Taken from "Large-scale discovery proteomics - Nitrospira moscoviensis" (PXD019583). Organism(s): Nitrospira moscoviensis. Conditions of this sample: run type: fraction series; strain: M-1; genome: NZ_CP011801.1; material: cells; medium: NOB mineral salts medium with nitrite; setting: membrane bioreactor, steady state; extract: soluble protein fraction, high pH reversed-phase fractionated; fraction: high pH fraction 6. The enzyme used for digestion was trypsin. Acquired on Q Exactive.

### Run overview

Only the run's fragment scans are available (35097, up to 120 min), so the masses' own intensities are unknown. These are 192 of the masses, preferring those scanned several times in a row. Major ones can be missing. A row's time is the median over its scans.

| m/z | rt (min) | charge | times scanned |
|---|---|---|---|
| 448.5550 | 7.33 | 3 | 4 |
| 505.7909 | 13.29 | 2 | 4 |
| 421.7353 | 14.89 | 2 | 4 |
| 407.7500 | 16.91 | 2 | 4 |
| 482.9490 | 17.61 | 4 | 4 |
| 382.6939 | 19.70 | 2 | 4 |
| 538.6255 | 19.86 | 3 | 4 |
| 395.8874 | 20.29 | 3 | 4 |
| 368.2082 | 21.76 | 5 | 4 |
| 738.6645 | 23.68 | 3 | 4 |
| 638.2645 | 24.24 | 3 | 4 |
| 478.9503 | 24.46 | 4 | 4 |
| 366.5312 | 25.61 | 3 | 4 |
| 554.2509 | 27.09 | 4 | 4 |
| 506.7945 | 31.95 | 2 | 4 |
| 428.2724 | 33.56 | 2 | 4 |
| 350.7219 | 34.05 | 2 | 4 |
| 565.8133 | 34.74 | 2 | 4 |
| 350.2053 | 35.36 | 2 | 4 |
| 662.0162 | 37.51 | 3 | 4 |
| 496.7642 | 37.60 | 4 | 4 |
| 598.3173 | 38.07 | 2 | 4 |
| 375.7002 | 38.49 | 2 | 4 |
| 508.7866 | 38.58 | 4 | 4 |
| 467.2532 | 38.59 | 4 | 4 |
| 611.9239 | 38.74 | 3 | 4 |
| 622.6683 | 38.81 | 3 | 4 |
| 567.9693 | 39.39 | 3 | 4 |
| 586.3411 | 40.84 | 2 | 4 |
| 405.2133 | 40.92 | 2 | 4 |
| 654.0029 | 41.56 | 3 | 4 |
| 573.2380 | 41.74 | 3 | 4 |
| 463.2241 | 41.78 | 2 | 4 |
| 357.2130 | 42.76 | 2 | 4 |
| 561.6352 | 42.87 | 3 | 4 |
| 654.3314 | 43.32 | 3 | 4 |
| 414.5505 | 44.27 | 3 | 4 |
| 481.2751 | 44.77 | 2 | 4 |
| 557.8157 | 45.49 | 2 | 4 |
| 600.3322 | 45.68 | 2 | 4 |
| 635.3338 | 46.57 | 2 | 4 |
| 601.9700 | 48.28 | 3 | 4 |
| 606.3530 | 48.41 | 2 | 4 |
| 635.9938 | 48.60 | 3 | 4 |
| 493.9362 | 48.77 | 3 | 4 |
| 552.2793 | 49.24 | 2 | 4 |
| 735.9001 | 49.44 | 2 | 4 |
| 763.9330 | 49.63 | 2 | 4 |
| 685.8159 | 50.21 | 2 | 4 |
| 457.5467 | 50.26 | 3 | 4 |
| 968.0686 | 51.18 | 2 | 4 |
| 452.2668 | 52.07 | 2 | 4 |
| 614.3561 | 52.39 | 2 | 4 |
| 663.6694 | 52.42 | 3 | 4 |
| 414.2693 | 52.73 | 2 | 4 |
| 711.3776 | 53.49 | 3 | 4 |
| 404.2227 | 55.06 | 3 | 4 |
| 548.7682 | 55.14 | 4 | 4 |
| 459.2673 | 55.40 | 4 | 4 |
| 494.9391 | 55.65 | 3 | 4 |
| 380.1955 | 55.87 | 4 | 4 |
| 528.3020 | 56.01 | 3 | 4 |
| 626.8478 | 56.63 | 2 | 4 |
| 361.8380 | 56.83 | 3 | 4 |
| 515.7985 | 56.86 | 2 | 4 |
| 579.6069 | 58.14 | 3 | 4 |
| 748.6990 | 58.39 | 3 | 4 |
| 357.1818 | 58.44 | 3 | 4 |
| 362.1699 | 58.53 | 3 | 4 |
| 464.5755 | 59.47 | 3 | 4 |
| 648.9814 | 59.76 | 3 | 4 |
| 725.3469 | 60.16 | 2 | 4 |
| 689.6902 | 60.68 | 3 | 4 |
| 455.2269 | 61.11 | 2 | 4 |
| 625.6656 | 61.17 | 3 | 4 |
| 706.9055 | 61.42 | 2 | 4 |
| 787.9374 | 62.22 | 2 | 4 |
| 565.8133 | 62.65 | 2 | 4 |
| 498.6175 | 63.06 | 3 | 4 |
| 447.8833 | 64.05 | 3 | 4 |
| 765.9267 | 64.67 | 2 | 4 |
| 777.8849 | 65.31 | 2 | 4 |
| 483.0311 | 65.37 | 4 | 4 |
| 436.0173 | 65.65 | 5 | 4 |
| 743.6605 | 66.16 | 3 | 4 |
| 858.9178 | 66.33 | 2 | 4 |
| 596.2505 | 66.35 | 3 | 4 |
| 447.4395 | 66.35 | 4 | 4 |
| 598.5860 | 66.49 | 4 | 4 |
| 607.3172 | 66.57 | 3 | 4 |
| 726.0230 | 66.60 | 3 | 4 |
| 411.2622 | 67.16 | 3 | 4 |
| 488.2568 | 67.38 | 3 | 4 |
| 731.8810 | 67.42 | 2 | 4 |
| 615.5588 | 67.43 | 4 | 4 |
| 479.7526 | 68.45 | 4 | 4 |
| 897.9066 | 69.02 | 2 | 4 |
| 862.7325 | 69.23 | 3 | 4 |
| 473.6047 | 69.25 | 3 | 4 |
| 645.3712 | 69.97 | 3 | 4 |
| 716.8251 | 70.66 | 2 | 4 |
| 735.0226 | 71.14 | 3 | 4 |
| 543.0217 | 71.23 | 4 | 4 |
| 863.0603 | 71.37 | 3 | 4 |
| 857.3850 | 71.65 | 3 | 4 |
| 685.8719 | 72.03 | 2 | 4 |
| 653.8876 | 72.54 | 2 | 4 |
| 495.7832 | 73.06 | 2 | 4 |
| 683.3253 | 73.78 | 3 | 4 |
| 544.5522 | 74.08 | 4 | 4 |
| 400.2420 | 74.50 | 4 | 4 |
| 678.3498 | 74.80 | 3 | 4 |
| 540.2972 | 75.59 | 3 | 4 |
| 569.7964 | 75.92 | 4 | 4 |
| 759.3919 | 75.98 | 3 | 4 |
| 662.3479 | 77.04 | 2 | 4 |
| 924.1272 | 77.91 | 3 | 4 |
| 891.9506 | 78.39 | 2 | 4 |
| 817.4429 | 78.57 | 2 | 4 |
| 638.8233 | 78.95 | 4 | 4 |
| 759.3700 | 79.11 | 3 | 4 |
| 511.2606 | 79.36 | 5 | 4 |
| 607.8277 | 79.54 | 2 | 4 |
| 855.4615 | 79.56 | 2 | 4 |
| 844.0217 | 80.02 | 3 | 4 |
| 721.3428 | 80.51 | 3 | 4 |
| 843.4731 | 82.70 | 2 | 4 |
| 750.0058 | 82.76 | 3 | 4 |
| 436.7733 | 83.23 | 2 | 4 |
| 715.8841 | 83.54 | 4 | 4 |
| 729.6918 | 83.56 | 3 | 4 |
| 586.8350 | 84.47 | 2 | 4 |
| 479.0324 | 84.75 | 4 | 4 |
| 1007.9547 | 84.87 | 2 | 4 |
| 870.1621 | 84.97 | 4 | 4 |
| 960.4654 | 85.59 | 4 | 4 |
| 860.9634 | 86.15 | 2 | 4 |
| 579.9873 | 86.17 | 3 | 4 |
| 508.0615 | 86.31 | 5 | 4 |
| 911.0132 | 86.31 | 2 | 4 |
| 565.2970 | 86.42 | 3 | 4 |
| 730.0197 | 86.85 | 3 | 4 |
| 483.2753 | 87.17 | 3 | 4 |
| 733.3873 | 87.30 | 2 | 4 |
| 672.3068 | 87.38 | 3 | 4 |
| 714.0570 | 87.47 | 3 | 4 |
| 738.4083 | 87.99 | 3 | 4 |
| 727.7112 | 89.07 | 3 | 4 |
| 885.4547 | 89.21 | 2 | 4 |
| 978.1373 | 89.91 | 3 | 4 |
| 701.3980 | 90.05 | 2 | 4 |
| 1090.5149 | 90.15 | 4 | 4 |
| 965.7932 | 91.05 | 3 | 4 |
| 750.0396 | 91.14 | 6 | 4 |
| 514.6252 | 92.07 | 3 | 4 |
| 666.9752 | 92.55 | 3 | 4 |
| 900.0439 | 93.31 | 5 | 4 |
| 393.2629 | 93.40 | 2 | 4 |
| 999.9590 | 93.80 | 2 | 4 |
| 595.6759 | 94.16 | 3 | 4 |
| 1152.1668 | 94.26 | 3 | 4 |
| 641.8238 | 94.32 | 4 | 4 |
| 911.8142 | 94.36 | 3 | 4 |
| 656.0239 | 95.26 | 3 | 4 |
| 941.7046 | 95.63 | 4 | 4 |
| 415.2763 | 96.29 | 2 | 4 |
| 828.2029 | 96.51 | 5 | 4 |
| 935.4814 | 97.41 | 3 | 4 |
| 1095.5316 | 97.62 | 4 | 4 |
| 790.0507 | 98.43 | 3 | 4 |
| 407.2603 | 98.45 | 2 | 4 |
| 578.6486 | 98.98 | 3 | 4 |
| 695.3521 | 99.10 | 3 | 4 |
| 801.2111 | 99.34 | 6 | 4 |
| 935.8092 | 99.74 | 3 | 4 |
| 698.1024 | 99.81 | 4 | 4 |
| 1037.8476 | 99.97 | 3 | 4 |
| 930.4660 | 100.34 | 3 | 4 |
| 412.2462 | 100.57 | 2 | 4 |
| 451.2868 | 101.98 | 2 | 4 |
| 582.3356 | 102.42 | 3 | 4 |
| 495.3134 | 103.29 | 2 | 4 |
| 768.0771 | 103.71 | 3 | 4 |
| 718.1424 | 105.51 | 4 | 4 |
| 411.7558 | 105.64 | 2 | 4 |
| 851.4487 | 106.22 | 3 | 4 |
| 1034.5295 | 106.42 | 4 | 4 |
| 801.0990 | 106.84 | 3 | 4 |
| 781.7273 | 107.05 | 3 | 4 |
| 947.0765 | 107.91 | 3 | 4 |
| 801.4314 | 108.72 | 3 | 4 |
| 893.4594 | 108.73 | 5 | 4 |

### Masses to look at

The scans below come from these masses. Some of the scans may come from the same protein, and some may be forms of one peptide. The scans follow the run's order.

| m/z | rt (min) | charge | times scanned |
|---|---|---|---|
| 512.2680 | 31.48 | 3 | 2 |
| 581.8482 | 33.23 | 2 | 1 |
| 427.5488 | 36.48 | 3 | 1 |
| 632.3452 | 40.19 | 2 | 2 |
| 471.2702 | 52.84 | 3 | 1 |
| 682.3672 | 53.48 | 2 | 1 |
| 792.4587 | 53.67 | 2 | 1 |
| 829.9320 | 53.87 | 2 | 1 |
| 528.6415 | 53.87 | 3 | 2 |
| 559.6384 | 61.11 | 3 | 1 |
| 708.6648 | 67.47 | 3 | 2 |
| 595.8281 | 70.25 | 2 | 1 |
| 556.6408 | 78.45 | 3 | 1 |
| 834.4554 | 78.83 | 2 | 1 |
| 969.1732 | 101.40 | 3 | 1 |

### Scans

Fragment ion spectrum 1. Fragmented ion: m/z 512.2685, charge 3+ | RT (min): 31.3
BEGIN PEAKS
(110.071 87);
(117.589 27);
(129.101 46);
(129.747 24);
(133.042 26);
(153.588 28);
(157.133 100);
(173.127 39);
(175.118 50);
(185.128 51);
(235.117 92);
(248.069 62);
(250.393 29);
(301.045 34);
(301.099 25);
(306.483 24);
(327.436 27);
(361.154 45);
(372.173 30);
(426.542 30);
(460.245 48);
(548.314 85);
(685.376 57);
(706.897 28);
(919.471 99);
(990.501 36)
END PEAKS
Peptide call: LASC(cam)LAPHHPYLR
Conf.: fairly confident, 90%
Lower-ranked matches: none found
Source protein: Nucleotidyltransferase (NITMOv2_2522, A0A0K2GDB0)
Interpreted peaks: 157.133 (a2) | 110.071 (Imm-H) | 548.314 (y4) | 685.376 (y5) | 185.128 (b2) | 175.118 (y1) | 460.245 (y7²⁺) | 361.154 (int. SC(cam)L) | 372.173 (int. PHH) | 133.042 (Imm-C(cam))

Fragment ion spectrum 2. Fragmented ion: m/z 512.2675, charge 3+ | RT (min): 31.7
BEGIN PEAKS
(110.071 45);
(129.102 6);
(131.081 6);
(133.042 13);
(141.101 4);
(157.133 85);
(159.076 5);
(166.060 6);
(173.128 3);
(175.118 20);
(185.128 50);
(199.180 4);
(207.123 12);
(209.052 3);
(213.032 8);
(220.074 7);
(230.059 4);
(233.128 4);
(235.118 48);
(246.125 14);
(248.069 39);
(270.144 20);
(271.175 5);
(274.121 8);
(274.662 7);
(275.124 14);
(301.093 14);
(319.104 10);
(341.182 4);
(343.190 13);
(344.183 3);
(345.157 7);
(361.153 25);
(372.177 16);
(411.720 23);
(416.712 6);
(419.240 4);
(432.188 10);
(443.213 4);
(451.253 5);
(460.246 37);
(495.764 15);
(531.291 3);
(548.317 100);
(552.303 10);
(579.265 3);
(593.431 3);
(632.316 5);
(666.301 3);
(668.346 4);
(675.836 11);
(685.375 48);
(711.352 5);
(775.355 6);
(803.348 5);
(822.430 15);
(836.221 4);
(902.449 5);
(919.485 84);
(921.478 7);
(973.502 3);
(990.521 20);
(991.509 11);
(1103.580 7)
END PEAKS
Same precursor as scan 1 and at about the same time. Recurring here: scan 1's b2, y1, y4, y5 and y7²⁺.
Peptide call: LASC(cam)LAPHHPYLR
Conf.: confident, 99%
Lower-ranked matches: none found
Source protein: Nucleotidyltransferase (NITMOv2_2522, A0A0K2GDB0)
Interpreted peaks: 548.317 (y4) | 157.133 (a2) | 919.485 (y7) | 185.128 (b2) | 685.375 (y5) | 235.118 (int. PH) | 110.071 (Imm-H) | 248.069 (int. SC(cam)) | 460.246 (y7²⁺) | 361.153 (int. SC(cam)L) | 411.720 (y6²⁺) | 175.118 (y1) | 990.521 (y8) | 372.177 (int. PHH) | 822.430 (y6) | 495.764 (y8²⁺) | 246.125 (int. C(cam)L-CO) | 275.124 (int. HH) | 301.093 (int. ASC(cam)-H2O) | 133.042 (Imm-C(cam)) | 343.190 (y5²⁺) | 207.123 (int. PH-CO) | 675.836 (y11²⁺) | 319.104 (int. ASC(cam)) | 552.303 (y9²⁺) | 432.188 (b4) | 274.121 (int. C(cam)L) | 220.074 (int. SC(cam)-CO) | 274.662 (y4²⁺) | 345.157 (int. C(cam)LA) | 416.712 (b8-H2O²⁺) | 131.081 (int. AS-CO) | 632.316 (y10²⁺) | 159.076 (int. AS) | 711.352 (y12²⁺) | 271.175 (y2-NH3) | 902.449 (y7-NH3) | 443.213 (int. APHH) | 419.240 (int. LAPH) | 668.346 (y5-NH3) | 230.059 (int. SC(cam)-H2O) | 973.502 (y8-NH3) | 531.291 (y4-NH3)

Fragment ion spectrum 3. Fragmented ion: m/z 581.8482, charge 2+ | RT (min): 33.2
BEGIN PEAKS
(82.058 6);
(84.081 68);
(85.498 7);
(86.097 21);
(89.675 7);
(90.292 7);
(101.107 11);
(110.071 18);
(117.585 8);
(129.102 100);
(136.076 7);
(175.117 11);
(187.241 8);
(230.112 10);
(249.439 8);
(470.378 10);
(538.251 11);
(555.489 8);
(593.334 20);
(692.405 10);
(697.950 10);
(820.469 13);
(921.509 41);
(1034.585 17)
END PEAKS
Peptide call: KITQVAVTFR
Conf.: confident, 99%
Lower-ranked matches: none found
Source protein: Glucose-6-phosphate 1-dehydrogenase (zwf2, A0A0K2GC32)
Interpreted peaks: 84.081 (Imm-K-NH3) | 921.509 (y8) | 86.097 (Imm-L/I) | 593.334 (y5) | 1034.585 (y9) | 820.469 (y7) | 175.117 (y1) | 101.107 (a1) | 692.405 (y6)

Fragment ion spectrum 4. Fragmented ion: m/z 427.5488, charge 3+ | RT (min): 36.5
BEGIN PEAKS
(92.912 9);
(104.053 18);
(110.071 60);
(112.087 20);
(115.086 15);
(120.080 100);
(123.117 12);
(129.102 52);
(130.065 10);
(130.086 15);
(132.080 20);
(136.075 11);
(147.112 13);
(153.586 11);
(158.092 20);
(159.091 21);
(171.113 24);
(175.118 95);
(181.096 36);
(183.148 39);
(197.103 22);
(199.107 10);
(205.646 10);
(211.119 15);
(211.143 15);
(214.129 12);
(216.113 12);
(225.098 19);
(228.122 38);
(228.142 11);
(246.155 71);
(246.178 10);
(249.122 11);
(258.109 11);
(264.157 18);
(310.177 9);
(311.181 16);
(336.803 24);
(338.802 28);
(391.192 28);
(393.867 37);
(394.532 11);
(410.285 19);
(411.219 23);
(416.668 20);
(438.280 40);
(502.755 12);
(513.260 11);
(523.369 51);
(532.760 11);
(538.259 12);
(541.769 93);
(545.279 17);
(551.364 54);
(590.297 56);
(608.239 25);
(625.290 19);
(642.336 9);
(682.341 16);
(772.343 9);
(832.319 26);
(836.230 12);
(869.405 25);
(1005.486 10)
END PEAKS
Peptide call: TPGRPFSFTDR
Conf.: confident, 99%
Lower-ranked matches: none found
Source protein: Glucose-6-phosphate 1-dehydrogenase (zwf2, A0A0K2GC32)
Interpreted peaks: 120.080 (Imm-F) | 175.118 (y1) | 541.769 (y9²⁺) | 590.297 (y10²⁺) | 393.867 (y10³⁺) | 181.096 (b2-H2O) | 391.192 (y3) | 869.405 (y7) | 171.113 (a2) | 112.087 (Imm-R-NH3) | 158.092 (y1-NH3) | 625.290 (y5) | 311.181 (int. PGR) | 538.259 (y4) | 532.760 (y9-H2O²⁺) | 513.260 (y8²⁺) | 199.107 (b2) | 642.336 (int. PGRPFS)

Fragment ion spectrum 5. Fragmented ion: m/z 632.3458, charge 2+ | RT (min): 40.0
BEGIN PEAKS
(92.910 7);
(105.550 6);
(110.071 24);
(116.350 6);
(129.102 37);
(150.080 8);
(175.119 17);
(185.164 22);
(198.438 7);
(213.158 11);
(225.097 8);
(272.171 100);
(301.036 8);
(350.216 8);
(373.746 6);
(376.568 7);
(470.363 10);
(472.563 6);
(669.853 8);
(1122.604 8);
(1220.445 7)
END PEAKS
Peptide call: VLHSVMPIDPR
Conf.: fairly confident, 90%
Lower-ranked matches: none found
Source protein: Glucose-6-phosphate 1-dehydrogenase (zwf2, A0A0K2GC32)
Interpreted peaks: 272.171 (y2) | 110.071 (Imm-H) | 185.164 (a2) | 175.119 (y1) | 213.158 (b2) | 350.216 (b3) | 225.097 (int. HS)

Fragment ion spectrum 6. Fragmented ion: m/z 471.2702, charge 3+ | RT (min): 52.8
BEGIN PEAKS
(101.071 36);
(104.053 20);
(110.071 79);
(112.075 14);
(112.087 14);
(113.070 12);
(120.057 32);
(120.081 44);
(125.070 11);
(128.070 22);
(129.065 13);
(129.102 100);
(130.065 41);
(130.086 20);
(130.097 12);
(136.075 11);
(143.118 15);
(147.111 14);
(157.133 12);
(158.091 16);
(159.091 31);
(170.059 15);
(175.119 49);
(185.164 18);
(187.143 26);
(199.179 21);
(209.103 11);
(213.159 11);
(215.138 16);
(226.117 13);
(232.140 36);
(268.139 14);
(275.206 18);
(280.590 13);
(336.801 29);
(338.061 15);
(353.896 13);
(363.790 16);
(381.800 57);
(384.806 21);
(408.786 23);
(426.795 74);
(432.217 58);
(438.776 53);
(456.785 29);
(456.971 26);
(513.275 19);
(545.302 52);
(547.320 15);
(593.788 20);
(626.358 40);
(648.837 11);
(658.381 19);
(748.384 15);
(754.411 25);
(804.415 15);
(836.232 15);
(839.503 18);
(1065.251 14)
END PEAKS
Peptide call: QREVLQLLAEGR
Conf.: confident, 99%
Lower-ranked matches: none found
Source protein: Response regulator, LuxR family (NITMOv2_4017, A0A0K2GHK1)
Interpreted peaks: 432.217 (y4) | 545.302 (y5) | 175.119 (y1) | 626.358 (b5) | 232.140 (y2) | 101.071 (a1) | 754.411 (b6) | 513.275 (b4) | 658.381 (y6) | 158.091 (y1-NH3) | 268.139 (b2-NH3) | 112.087 (Imm-R-NH3)

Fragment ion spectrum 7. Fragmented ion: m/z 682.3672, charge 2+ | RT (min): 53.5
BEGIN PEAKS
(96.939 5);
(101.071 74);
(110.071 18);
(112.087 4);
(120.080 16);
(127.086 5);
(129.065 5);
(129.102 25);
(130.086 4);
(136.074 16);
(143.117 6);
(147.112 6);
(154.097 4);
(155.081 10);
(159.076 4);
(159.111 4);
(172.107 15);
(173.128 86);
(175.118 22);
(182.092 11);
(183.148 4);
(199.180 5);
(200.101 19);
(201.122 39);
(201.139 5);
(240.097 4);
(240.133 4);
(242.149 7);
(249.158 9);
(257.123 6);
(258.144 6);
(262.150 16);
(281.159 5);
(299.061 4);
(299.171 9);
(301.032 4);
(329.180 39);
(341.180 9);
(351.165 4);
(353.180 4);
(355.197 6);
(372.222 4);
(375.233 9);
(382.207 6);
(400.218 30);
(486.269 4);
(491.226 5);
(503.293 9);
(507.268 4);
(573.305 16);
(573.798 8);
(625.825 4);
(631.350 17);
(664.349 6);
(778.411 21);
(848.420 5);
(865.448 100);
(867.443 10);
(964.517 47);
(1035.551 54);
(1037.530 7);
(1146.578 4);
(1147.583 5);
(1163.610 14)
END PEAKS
Peptide call: SLQAVSFQQISR
Conf.: confident, 99%
Lower-ranked matches: none found
Source protein: Uncharacterized protein (NITMOv2_1697, A0A0K2GBY0)
Interpreted peaks: 865.448 (y7) | 173.128 (a2) | 101.071 (Imm-Q) | 1035.551 (y9) | 964.517 (y8) | 329.180 (b3) | 201.122 (b2) | 400.218 (b4) | 175.118 (y1) | 778.411 (y6) | 200.101 (int. QA) | 631.350 (y5) | 120.080 (Imm-F) | 262.150 (y2) | 573.305 (y10-H2O²⁺) | 172.107 (int. QA-CO) | 1163.610 (y10) | 503.293 (y4) | 299.171 (int. QAV) | 375.233 (y3) | 573.798 (y10-NH3²⁺) | 242.149 (int. LQ) | 382.207 (b4-H2O) | 257.123 (int. QQ) | 258.144 (int. AVS) | 848.420 (y7-NH3) | 491.226 (int. SFQQ) | 1147.583 (y10-NH3 iso1) | 1146.578 (y10-NH3) | 112.087 (Imm-R-NH3) | 486.269 (y4-NH3) | 240.133 (int. AVS-H2O) | 372.222 (a4)

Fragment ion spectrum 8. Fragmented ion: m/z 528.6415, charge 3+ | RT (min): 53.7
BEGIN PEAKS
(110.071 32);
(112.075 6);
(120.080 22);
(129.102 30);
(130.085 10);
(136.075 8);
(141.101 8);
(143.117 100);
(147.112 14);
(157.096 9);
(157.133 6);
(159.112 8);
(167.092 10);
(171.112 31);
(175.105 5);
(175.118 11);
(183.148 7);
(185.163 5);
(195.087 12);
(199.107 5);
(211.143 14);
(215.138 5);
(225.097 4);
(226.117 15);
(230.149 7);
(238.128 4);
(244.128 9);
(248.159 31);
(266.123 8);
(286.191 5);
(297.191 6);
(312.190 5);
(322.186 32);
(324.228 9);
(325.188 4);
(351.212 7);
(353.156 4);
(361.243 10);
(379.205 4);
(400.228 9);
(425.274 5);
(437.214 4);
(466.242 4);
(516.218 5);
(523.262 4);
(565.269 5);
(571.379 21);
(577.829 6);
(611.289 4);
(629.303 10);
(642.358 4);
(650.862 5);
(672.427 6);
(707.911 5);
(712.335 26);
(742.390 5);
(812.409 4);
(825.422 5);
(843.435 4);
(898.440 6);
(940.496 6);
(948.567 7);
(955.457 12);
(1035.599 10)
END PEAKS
Peptide call: AVIAGHSYITPLITK
Conf.: confident, 99%
Lower-ranked matches: none found
Source protein: Response regulator, LuxR family (NITMOv2_4017, A0A0K2GHK1)
Interpreted peaks: 143.117 (a2) | 110.071 (Imm-H) | 248.159 (y2) | 171.112 (b2) | 129.102 (y1-H2O) | 571.379 (y5) | 147.112 (y1) | 211.143 (int. PL) | 195.087 (int. GH) | 1035.599 (y9) | 167.092 (int. GH-CO) | 130.085 (y1-NH3) | 361.243 (y3) | 324.228 (int. PLI) | 266.123 (int. AGH) | 136.075 (Imm-Y) | 948.567 (y8) | 183.148 (int. PL-CO) | 230.149 (y2-H2O) | 672.427 (y6) | 577.829 (y10-H2O²⁺) | 312.190 (int. ITP) | 286.191 (y5²⁺) | 425.274 (int. ITPL) | 215.138 (int. IT) | 650.862 (y12²⁺) | 199.107 (int. TP) | 379.205 (int. IAGH) | 353.156 (int. AGHS) | 225.097 (int. HS) | 642.358 (y12-NH3²⁺)

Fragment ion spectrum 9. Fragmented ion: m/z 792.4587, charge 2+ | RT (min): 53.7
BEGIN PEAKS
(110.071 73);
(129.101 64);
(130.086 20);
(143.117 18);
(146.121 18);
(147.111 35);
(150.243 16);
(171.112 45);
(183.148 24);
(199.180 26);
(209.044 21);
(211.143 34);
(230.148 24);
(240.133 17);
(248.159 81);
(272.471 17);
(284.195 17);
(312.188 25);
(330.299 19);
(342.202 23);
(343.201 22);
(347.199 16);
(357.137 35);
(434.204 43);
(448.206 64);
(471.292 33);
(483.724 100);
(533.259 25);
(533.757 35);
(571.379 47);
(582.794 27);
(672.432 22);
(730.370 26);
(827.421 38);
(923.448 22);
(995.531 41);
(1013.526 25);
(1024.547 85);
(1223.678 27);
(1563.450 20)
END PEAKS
The same neutral mass as scan 8, in a different charge state and at about the same time. The peaks in common include that scan's b2, y1, y2, y5 and y6.
Peptide call: AVIAGHSYITPLITK
Conf.: confident, 99%
Lower-ranked matches: none found
Source protein: Response regulator, LuxR family (NITMOv2_4017, A0A0K2GHK1)
Interpreted peaks: 248.159 (y2) | 110.071 (Imm-H) | 129.101 (y1-H2O) | 571.379 (y5) | 171.112 (b2) | 995.531 (b10-H2O) | 147.111 (y1) | 1223.678 (b12) | 312.188 (int. ITP) | 1013.526 (b10) | 230.148 (y2-H2O) | 672.432 (y6) | 130.086 (y1-NH3) | 143.117 (a2) | 284.195 (b3)

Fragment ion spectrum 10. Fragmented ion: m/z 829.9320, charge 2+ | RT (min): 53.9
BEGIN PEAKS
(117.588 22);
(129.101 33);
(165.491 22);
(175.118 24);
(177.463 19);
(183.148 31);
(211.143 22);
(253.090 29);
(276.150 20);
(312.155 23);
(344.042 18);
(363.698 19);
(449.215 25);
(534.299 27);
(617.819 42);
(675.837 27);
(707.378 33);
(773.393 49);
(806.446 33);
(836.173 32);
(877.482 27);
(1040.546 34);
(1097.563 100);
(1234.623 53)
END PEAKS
Peptide call: IPVDHGYAVYAAINR
Conf.: confident, 99%
Lower-ranked matches: none found
Source protein: CRISPR-associated protein, Cas6-related (cas6, A0A0K2GAP6)
Interpreted peaks: 1097.563 (y10) | 1234.623 (y11) | 773.393 (y14²⁺) | 617.819 (y11²⁺) | 1040.546 (y9) | 806.446 (y7) | 707.378 (y6) | 183.148 (a2) | 253.090 (int. DH) | 877.482 (y8) | 175.118 (y1) | 312.155 (int. PVD) | 211.143 (b2)

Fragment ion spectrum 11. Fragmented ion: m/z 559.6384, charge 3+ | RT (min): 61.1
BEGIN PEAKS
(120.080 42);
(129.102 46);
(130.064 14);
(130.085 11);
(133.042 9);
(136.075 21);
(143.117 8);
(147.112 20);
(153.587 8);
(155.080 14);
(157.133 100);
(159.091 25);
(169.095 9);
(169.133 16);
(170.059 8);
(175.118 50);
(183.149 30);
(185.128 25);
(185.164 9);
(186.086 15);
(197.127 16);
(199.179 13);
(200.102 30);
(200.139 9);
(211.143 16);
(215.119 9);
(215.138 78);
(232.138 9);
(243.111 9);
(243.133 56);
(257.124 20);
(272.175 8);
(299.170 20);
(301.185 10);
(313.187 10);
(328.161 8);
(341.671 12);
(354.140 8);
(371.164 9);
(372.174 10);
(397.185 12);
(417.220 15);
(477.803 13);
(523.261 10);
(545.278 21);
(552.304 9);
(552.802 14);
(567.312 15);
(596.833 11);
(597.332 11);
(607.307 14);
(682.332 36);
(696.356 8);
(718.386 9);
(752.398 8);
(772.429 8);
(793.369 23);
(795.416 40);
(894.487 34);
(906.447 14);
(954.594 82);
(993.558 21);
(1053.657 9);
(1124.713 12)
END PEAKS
Peptide call: LEELAQVVLHQANGR
Conf.: confident, 99%
Lower-ranked matches: none found
Source protein: 3-oxoacyl-[acyl-carrier-protein] synthase 3 (fabH, A0A0K2G958)
Interpreted peaks: 215.138 (a2) | 243.133 (b2) | 175.118 (y1) | 795.416 (y7) | 682.332 (y6) | 894.487 (y8) | 993.558 (y9) | 545.278 (y5) | 299.170 (int. AQV) | 417.220 (y4) | 552.802 (y10-NH3²⁺) | 341.671 (y6²⁺) | 597.332 (y11²⁺ iso1) | 596.833 (y11²⁺) | 313.187 (int. LAQ) | 372.174 (b3) | 371.164 (int. QANG) | 232.138 (y2)

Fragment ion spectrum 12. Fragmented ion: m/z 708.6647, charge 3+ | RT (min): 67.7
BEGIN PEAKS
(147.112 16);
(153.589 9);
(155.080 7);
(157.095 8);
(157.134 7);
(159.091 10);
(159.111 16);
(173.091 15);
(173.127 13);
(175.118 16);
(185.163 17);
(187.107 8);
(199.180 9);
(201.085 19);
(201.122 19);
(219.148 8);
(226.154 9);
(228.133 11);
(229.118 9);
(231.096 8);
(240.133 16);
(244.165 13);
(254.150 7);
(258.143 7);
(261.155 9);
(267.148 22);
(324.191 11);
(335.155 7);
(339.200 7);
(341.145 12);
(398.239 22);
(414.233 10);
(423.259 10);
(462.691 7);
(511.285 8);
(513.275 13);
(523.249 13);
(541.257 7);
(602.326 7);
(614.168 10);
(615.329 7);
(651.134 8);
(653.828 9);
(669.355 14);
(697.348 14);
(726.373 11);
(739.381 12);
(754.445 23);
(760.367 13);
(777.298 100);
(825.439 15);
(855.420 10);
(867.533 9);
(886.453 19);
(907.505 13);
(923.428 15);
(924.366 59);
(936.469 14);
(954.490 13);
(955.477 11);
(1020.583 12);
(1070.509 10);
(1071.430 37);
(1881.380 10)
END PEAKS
Peptide call: unknown

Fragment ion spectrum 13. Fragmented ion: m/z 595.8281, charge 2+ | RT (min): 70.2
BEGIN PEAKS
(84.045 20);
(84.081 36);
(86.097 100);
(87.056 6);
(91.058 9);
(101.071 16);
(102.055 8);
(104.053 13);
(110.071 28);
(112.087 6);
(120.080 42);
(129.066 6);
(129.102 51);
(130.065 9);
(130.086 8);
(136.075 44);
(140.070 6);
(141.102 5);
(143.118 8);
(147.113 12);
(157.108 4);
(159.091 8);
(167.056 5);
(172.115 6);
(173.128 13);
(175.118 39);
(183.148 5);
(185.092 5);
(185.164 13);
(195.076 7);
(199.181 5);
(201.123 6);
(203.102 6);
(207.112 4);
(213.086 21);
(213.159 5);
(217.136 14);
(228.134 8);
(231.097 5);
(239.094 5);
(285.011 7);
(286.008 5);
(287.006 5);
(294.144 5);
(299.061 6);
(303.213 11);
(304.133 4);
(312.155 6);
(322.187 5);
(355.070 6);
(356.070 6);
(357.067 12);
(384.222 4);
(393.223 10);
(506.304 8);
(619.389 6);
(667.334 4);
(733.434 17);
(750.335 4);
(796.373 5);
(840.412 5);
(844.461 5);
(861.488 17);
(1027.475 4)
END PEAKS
Peptide call: ETVQNLLAFR
Conf.: confident, 99%
Lower-ranked matches: none found
Source protein: Glucose-6-phosphate 1-dehydrogenase (zwf2, A0A0K2GC32)
Interpreted peaks: 86.097 (Imm-L/I) | 120.080 (Imm-F) | 175.118 (y1) | 213.086 (b2-H2O) | 84.045 (Imm-E-H2O) | 861.488 (y7) | 733.434 (y6) | 101.071 (Imm-Q) | 393.223 (y3) | 506.304 (y4) | 102.055 (a1) | 112.087 (Imm-R-NH3) | 619.389 (y5) | 87.056 (Imm-N) | 203.102 (a2) | 312.155 (b3-H2O) | 322.187 (y2) | 844.461 (y7-NH3) | 231.097 (b2) | 667.334 (b6-H2O) | 157.108 (y1-H2O)

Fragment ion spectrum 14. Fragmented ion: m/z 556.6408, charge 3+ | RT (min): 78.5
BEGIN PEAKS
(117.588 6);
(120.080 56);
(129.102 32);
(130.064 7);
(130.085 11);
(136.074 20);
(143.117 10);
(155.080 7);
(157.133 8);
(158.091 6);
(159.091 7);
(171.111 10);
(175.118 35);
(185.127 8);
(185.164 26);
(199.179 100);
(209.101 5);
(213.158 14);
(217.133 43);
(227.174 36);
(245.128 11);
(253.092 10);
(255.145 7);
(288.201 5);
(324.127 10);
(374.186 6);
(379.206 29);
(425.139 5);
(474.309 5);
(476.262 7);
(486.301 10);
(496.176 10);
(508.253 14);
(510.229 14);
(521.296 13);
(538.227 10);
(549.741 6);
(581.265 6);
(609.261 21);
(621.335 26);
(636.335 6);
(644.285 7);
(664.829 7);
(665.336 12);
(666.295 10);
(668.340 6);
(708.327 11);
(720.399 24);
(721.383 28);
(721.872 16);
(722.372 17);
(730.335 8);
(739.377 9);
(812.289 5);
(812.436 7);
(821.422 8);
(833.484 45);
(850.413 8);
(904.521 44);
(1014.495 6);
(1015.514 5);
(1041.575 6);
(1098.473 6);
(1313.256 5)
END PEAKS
Peptide call: ILLGDDHALVLEGFR
Conf.: confident, 99%
Lower-ranked matches: none found
Source protein: Response regulator, LuxR family (NITMOv2_4017, A0A0K2GHK1)
Interpreted peaks: 199.179 (a2) | 120.080 (Imm-F) | 833.484 (y7) | 904.521 (y8) | 227.174 (b2) | 175.118 (y1) | 379.206 (y3) | 621.335 (y5) | 185.164 (int. LV-CO) | 720.399 (y6) | 213.158 (int. LV) | 508.253 (y4) | 521.296 (y9²⁺) | 324.127 (int. DHA) | 171.111 (int. LG) | 143.117 (int. LG-CO) | 253.092 (int. DH) | 157.133 (int. AL-CO) | 185.127 (int. AL) | 664.829 (y12²⁺) | 1041.575 (y9) | 158.091 (y1-NH3) | 209.101 (int. HA) | 425.139 (int. GDDH)

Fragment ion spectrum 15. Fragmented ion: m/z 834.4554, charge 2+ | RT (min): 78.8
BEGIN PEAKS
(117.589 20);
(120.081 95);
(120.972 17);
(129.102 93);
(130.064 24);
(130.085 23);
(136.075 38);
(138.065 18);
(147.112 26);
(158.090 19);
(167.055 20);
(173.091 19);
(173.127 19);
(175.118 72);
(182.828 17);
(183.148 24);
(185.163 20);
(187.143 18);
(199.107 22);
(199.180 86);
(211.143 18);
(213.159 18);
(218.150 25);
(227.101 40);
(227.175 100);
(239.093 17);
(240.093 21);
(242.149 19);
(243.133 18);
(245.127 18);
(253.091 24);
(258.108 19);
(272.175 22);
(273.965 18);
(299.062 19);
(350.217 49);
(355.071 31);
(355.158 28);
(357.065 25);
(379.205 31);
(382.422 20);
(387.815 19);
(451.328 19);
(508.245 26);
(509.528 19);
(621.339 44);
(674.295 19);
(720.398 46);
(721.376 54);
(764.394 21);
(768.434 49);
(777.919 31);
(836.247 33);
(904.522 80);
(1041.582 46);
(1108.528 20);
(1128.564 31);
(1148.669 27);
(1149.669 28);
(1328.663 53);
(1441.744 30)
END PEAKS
The same neutral mass as scan 14, in a different charge state and at about the same time. Recurring here: that scan's b2, y1, y3, y4, y5, y6, y8 and y9.
Peptide call: ILLGDDHALVLEGFR
Conf.: confident, 99%
Lower-ranked matches: none found
Source protein: Response regulator, LuxR family (NITMOv2_4017, A0A0K2GHK1)
Interpreted peaks: 227.175 (b2) | 120.081 (Imm-F) | 199.180 (a2) | 904.522 (y8) | 175.118 (y1) | 721.376 (y13²⁺) | 1328.663 (y12) | 1041.582 (y9) | 720.398 (y6) | 621.339 (y5) | 379.205 (y3) | 777.919 (y14²⁺) | 1441.744 (y13) | 508.245 (y4) | 253.091 (int. DH) | 764.394 (b7) | 185.163 (int. LV-CO) | 158.090 (y1-NH3) | 243.133 (int. LE) | 213.159 (int. LV)

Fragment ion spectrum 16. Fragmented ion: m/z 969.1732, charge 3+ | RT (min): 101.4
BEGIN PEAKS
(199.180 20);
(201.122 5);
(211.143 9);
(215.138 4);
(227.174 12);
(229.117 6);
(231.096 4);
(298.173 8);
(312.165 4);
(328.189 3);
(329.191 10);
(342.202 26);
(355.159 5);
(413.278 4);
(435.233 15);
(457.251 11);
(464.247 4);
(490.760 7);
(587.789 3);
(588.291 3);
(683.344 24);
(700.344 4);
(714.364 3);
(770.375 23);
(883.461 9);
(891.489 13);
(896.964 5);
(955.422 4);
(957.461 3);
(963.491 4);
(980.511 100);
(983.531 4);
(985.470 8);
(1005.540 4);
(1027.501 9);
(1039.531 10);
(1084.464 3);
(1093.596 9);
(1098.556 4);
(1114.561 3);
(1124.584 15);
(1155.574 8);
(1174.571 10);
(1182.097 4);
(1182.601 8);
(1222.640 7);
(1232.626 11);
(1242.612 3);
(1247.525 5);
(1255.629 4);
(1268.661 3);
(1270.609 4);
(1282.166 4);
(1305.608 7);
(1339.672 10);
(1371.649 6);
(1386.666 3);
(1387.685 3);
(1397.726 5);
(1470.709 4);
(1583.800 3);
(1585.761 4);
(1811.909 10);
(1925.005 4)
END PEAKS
Peptide call: ILDVTDGLGLDREWVEIPLSPEQPGR isolated at M+1
Conf.: confident, 99%
Lower-ranked matches: none found
Source protein: Uncharacterized protein (NITMOv2_1697, A0A0K2GBY0)
Interpreted peaks: 980.511 (y9) | 342.202 (b3) | 683.344 (y6) | 770.375 (y7) | 199.180 (a2) | 1124.584 (y20²⁺) | 227.174 (b2) | 457.251 (y4) | 1232.626 (y22²⁺) | 329.191 (y3) | 1339.672 (y24²⁺) | 1039.531 (y18²⁺) | 1811.909 (b16) | 883.461 (y8) | 1093.596 (y10) | 211.143 (int. IP) | 298.173 (int. PLS) | 1182.601 (y21²⁺ iso1) | 490.760 (y9²⁺) | 1222.640 (y11) | 229.117 (int. LD) | 1397.726 (b13) | 896.964 (y15²⁺) | 201.122 (int. VT) | 355.159 (int. PEQ) | 312.165 (y3-NH3) | 1182.097 (y21²⁺) | 1925.005 (b17) | 963.491 (y9-NH3) | 1282.166 (y23²⁺) | 1583.800 (b14) | 1387.685 (y25-NH3²⁺) | 714.364 (b7)

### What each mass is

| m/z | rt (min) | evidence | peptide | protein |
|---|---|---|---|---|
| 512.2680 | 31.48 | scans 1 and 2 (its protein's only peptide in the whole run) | LASC(cam)LAPHHPYLR | Nucleotidyltransferase (A0A0K2GDB0) (rests on one peptide) |
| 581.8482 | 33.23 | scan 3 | KITQVAVTFR | zwf2 |
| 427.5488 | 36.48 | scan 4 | TPGRPFSFTDR | zwf2 |
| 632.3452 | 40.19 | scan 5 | VLHSVMPIDPR | zwf2 |
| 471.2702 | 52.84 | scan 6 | QREVLQLLAEGR | Response regulator, LuxR family (A0A0K2GHK1) |
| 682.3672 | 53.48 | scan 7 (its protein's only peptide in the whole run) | SLQAVSFQQISR | Uncharacterized protein (A0A0K2GBY0) (rests on one peptide) |
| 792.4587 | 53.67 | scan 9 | AVIAGHSYITPLITK | Response regulator, LuxR family (A0A0K2GHK1) |
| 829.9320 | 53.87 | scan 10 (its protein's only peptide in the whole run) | IPVDHGYAVYAAINR | cas6 (rests on one peptide) |
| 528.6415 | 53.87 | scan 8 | AVIAGHSYITPLITK | Response regulator, LuxR family (A0A0K2GHK1) |
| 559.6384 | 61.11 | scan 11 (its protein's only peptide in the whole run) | LEELAQVVLHQANGR | fabH (rests on one peptide) |
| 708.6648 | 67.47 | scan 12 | unknown | - |
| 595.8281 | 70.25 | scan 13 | ETVQNLLAFR | zwf2 |
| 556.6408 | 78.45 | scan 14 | ILLGDDHALVLEGFR | Response regulator, LuxR family (A0A0K2GHK1) |
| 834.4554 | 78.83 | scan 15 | ILLGDDHALVLEGFR | Response regulator, LuxR family (A0A0K2GHK1) |
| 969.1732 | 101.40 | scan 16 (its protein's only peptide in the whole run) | ILDVTDGLGLDREWVEIPLSPEQPGR isolated at M+1 | Uncharacterized protein (A0A0K2GBY0) (rests on one peptide) |

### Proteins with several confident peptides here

- Scans 3, 4, 5 and 13: 4 peptides of Glucose-6-phosphate 1-dehydrogenase (zwf2, A0A0K2GC32). These scans cover residues 189-198, 274-284, 347-356 and 394-404 of its 488 residues.
- Scans 6, 8, 9, 14 and 15: 3 peptides of Response regulator, LuxR family (NITMOv2_4017, A0A0K2GHK1). These scans cover residues 6-20, 117-131 and 155-166 of its 214 residues.
- Scans 7 and 16: 2 peptides of Uncharacterized protein (NITMOv2_1697, A0A0K2GBY0). These scans cover residues 6-43 of its 79 residues.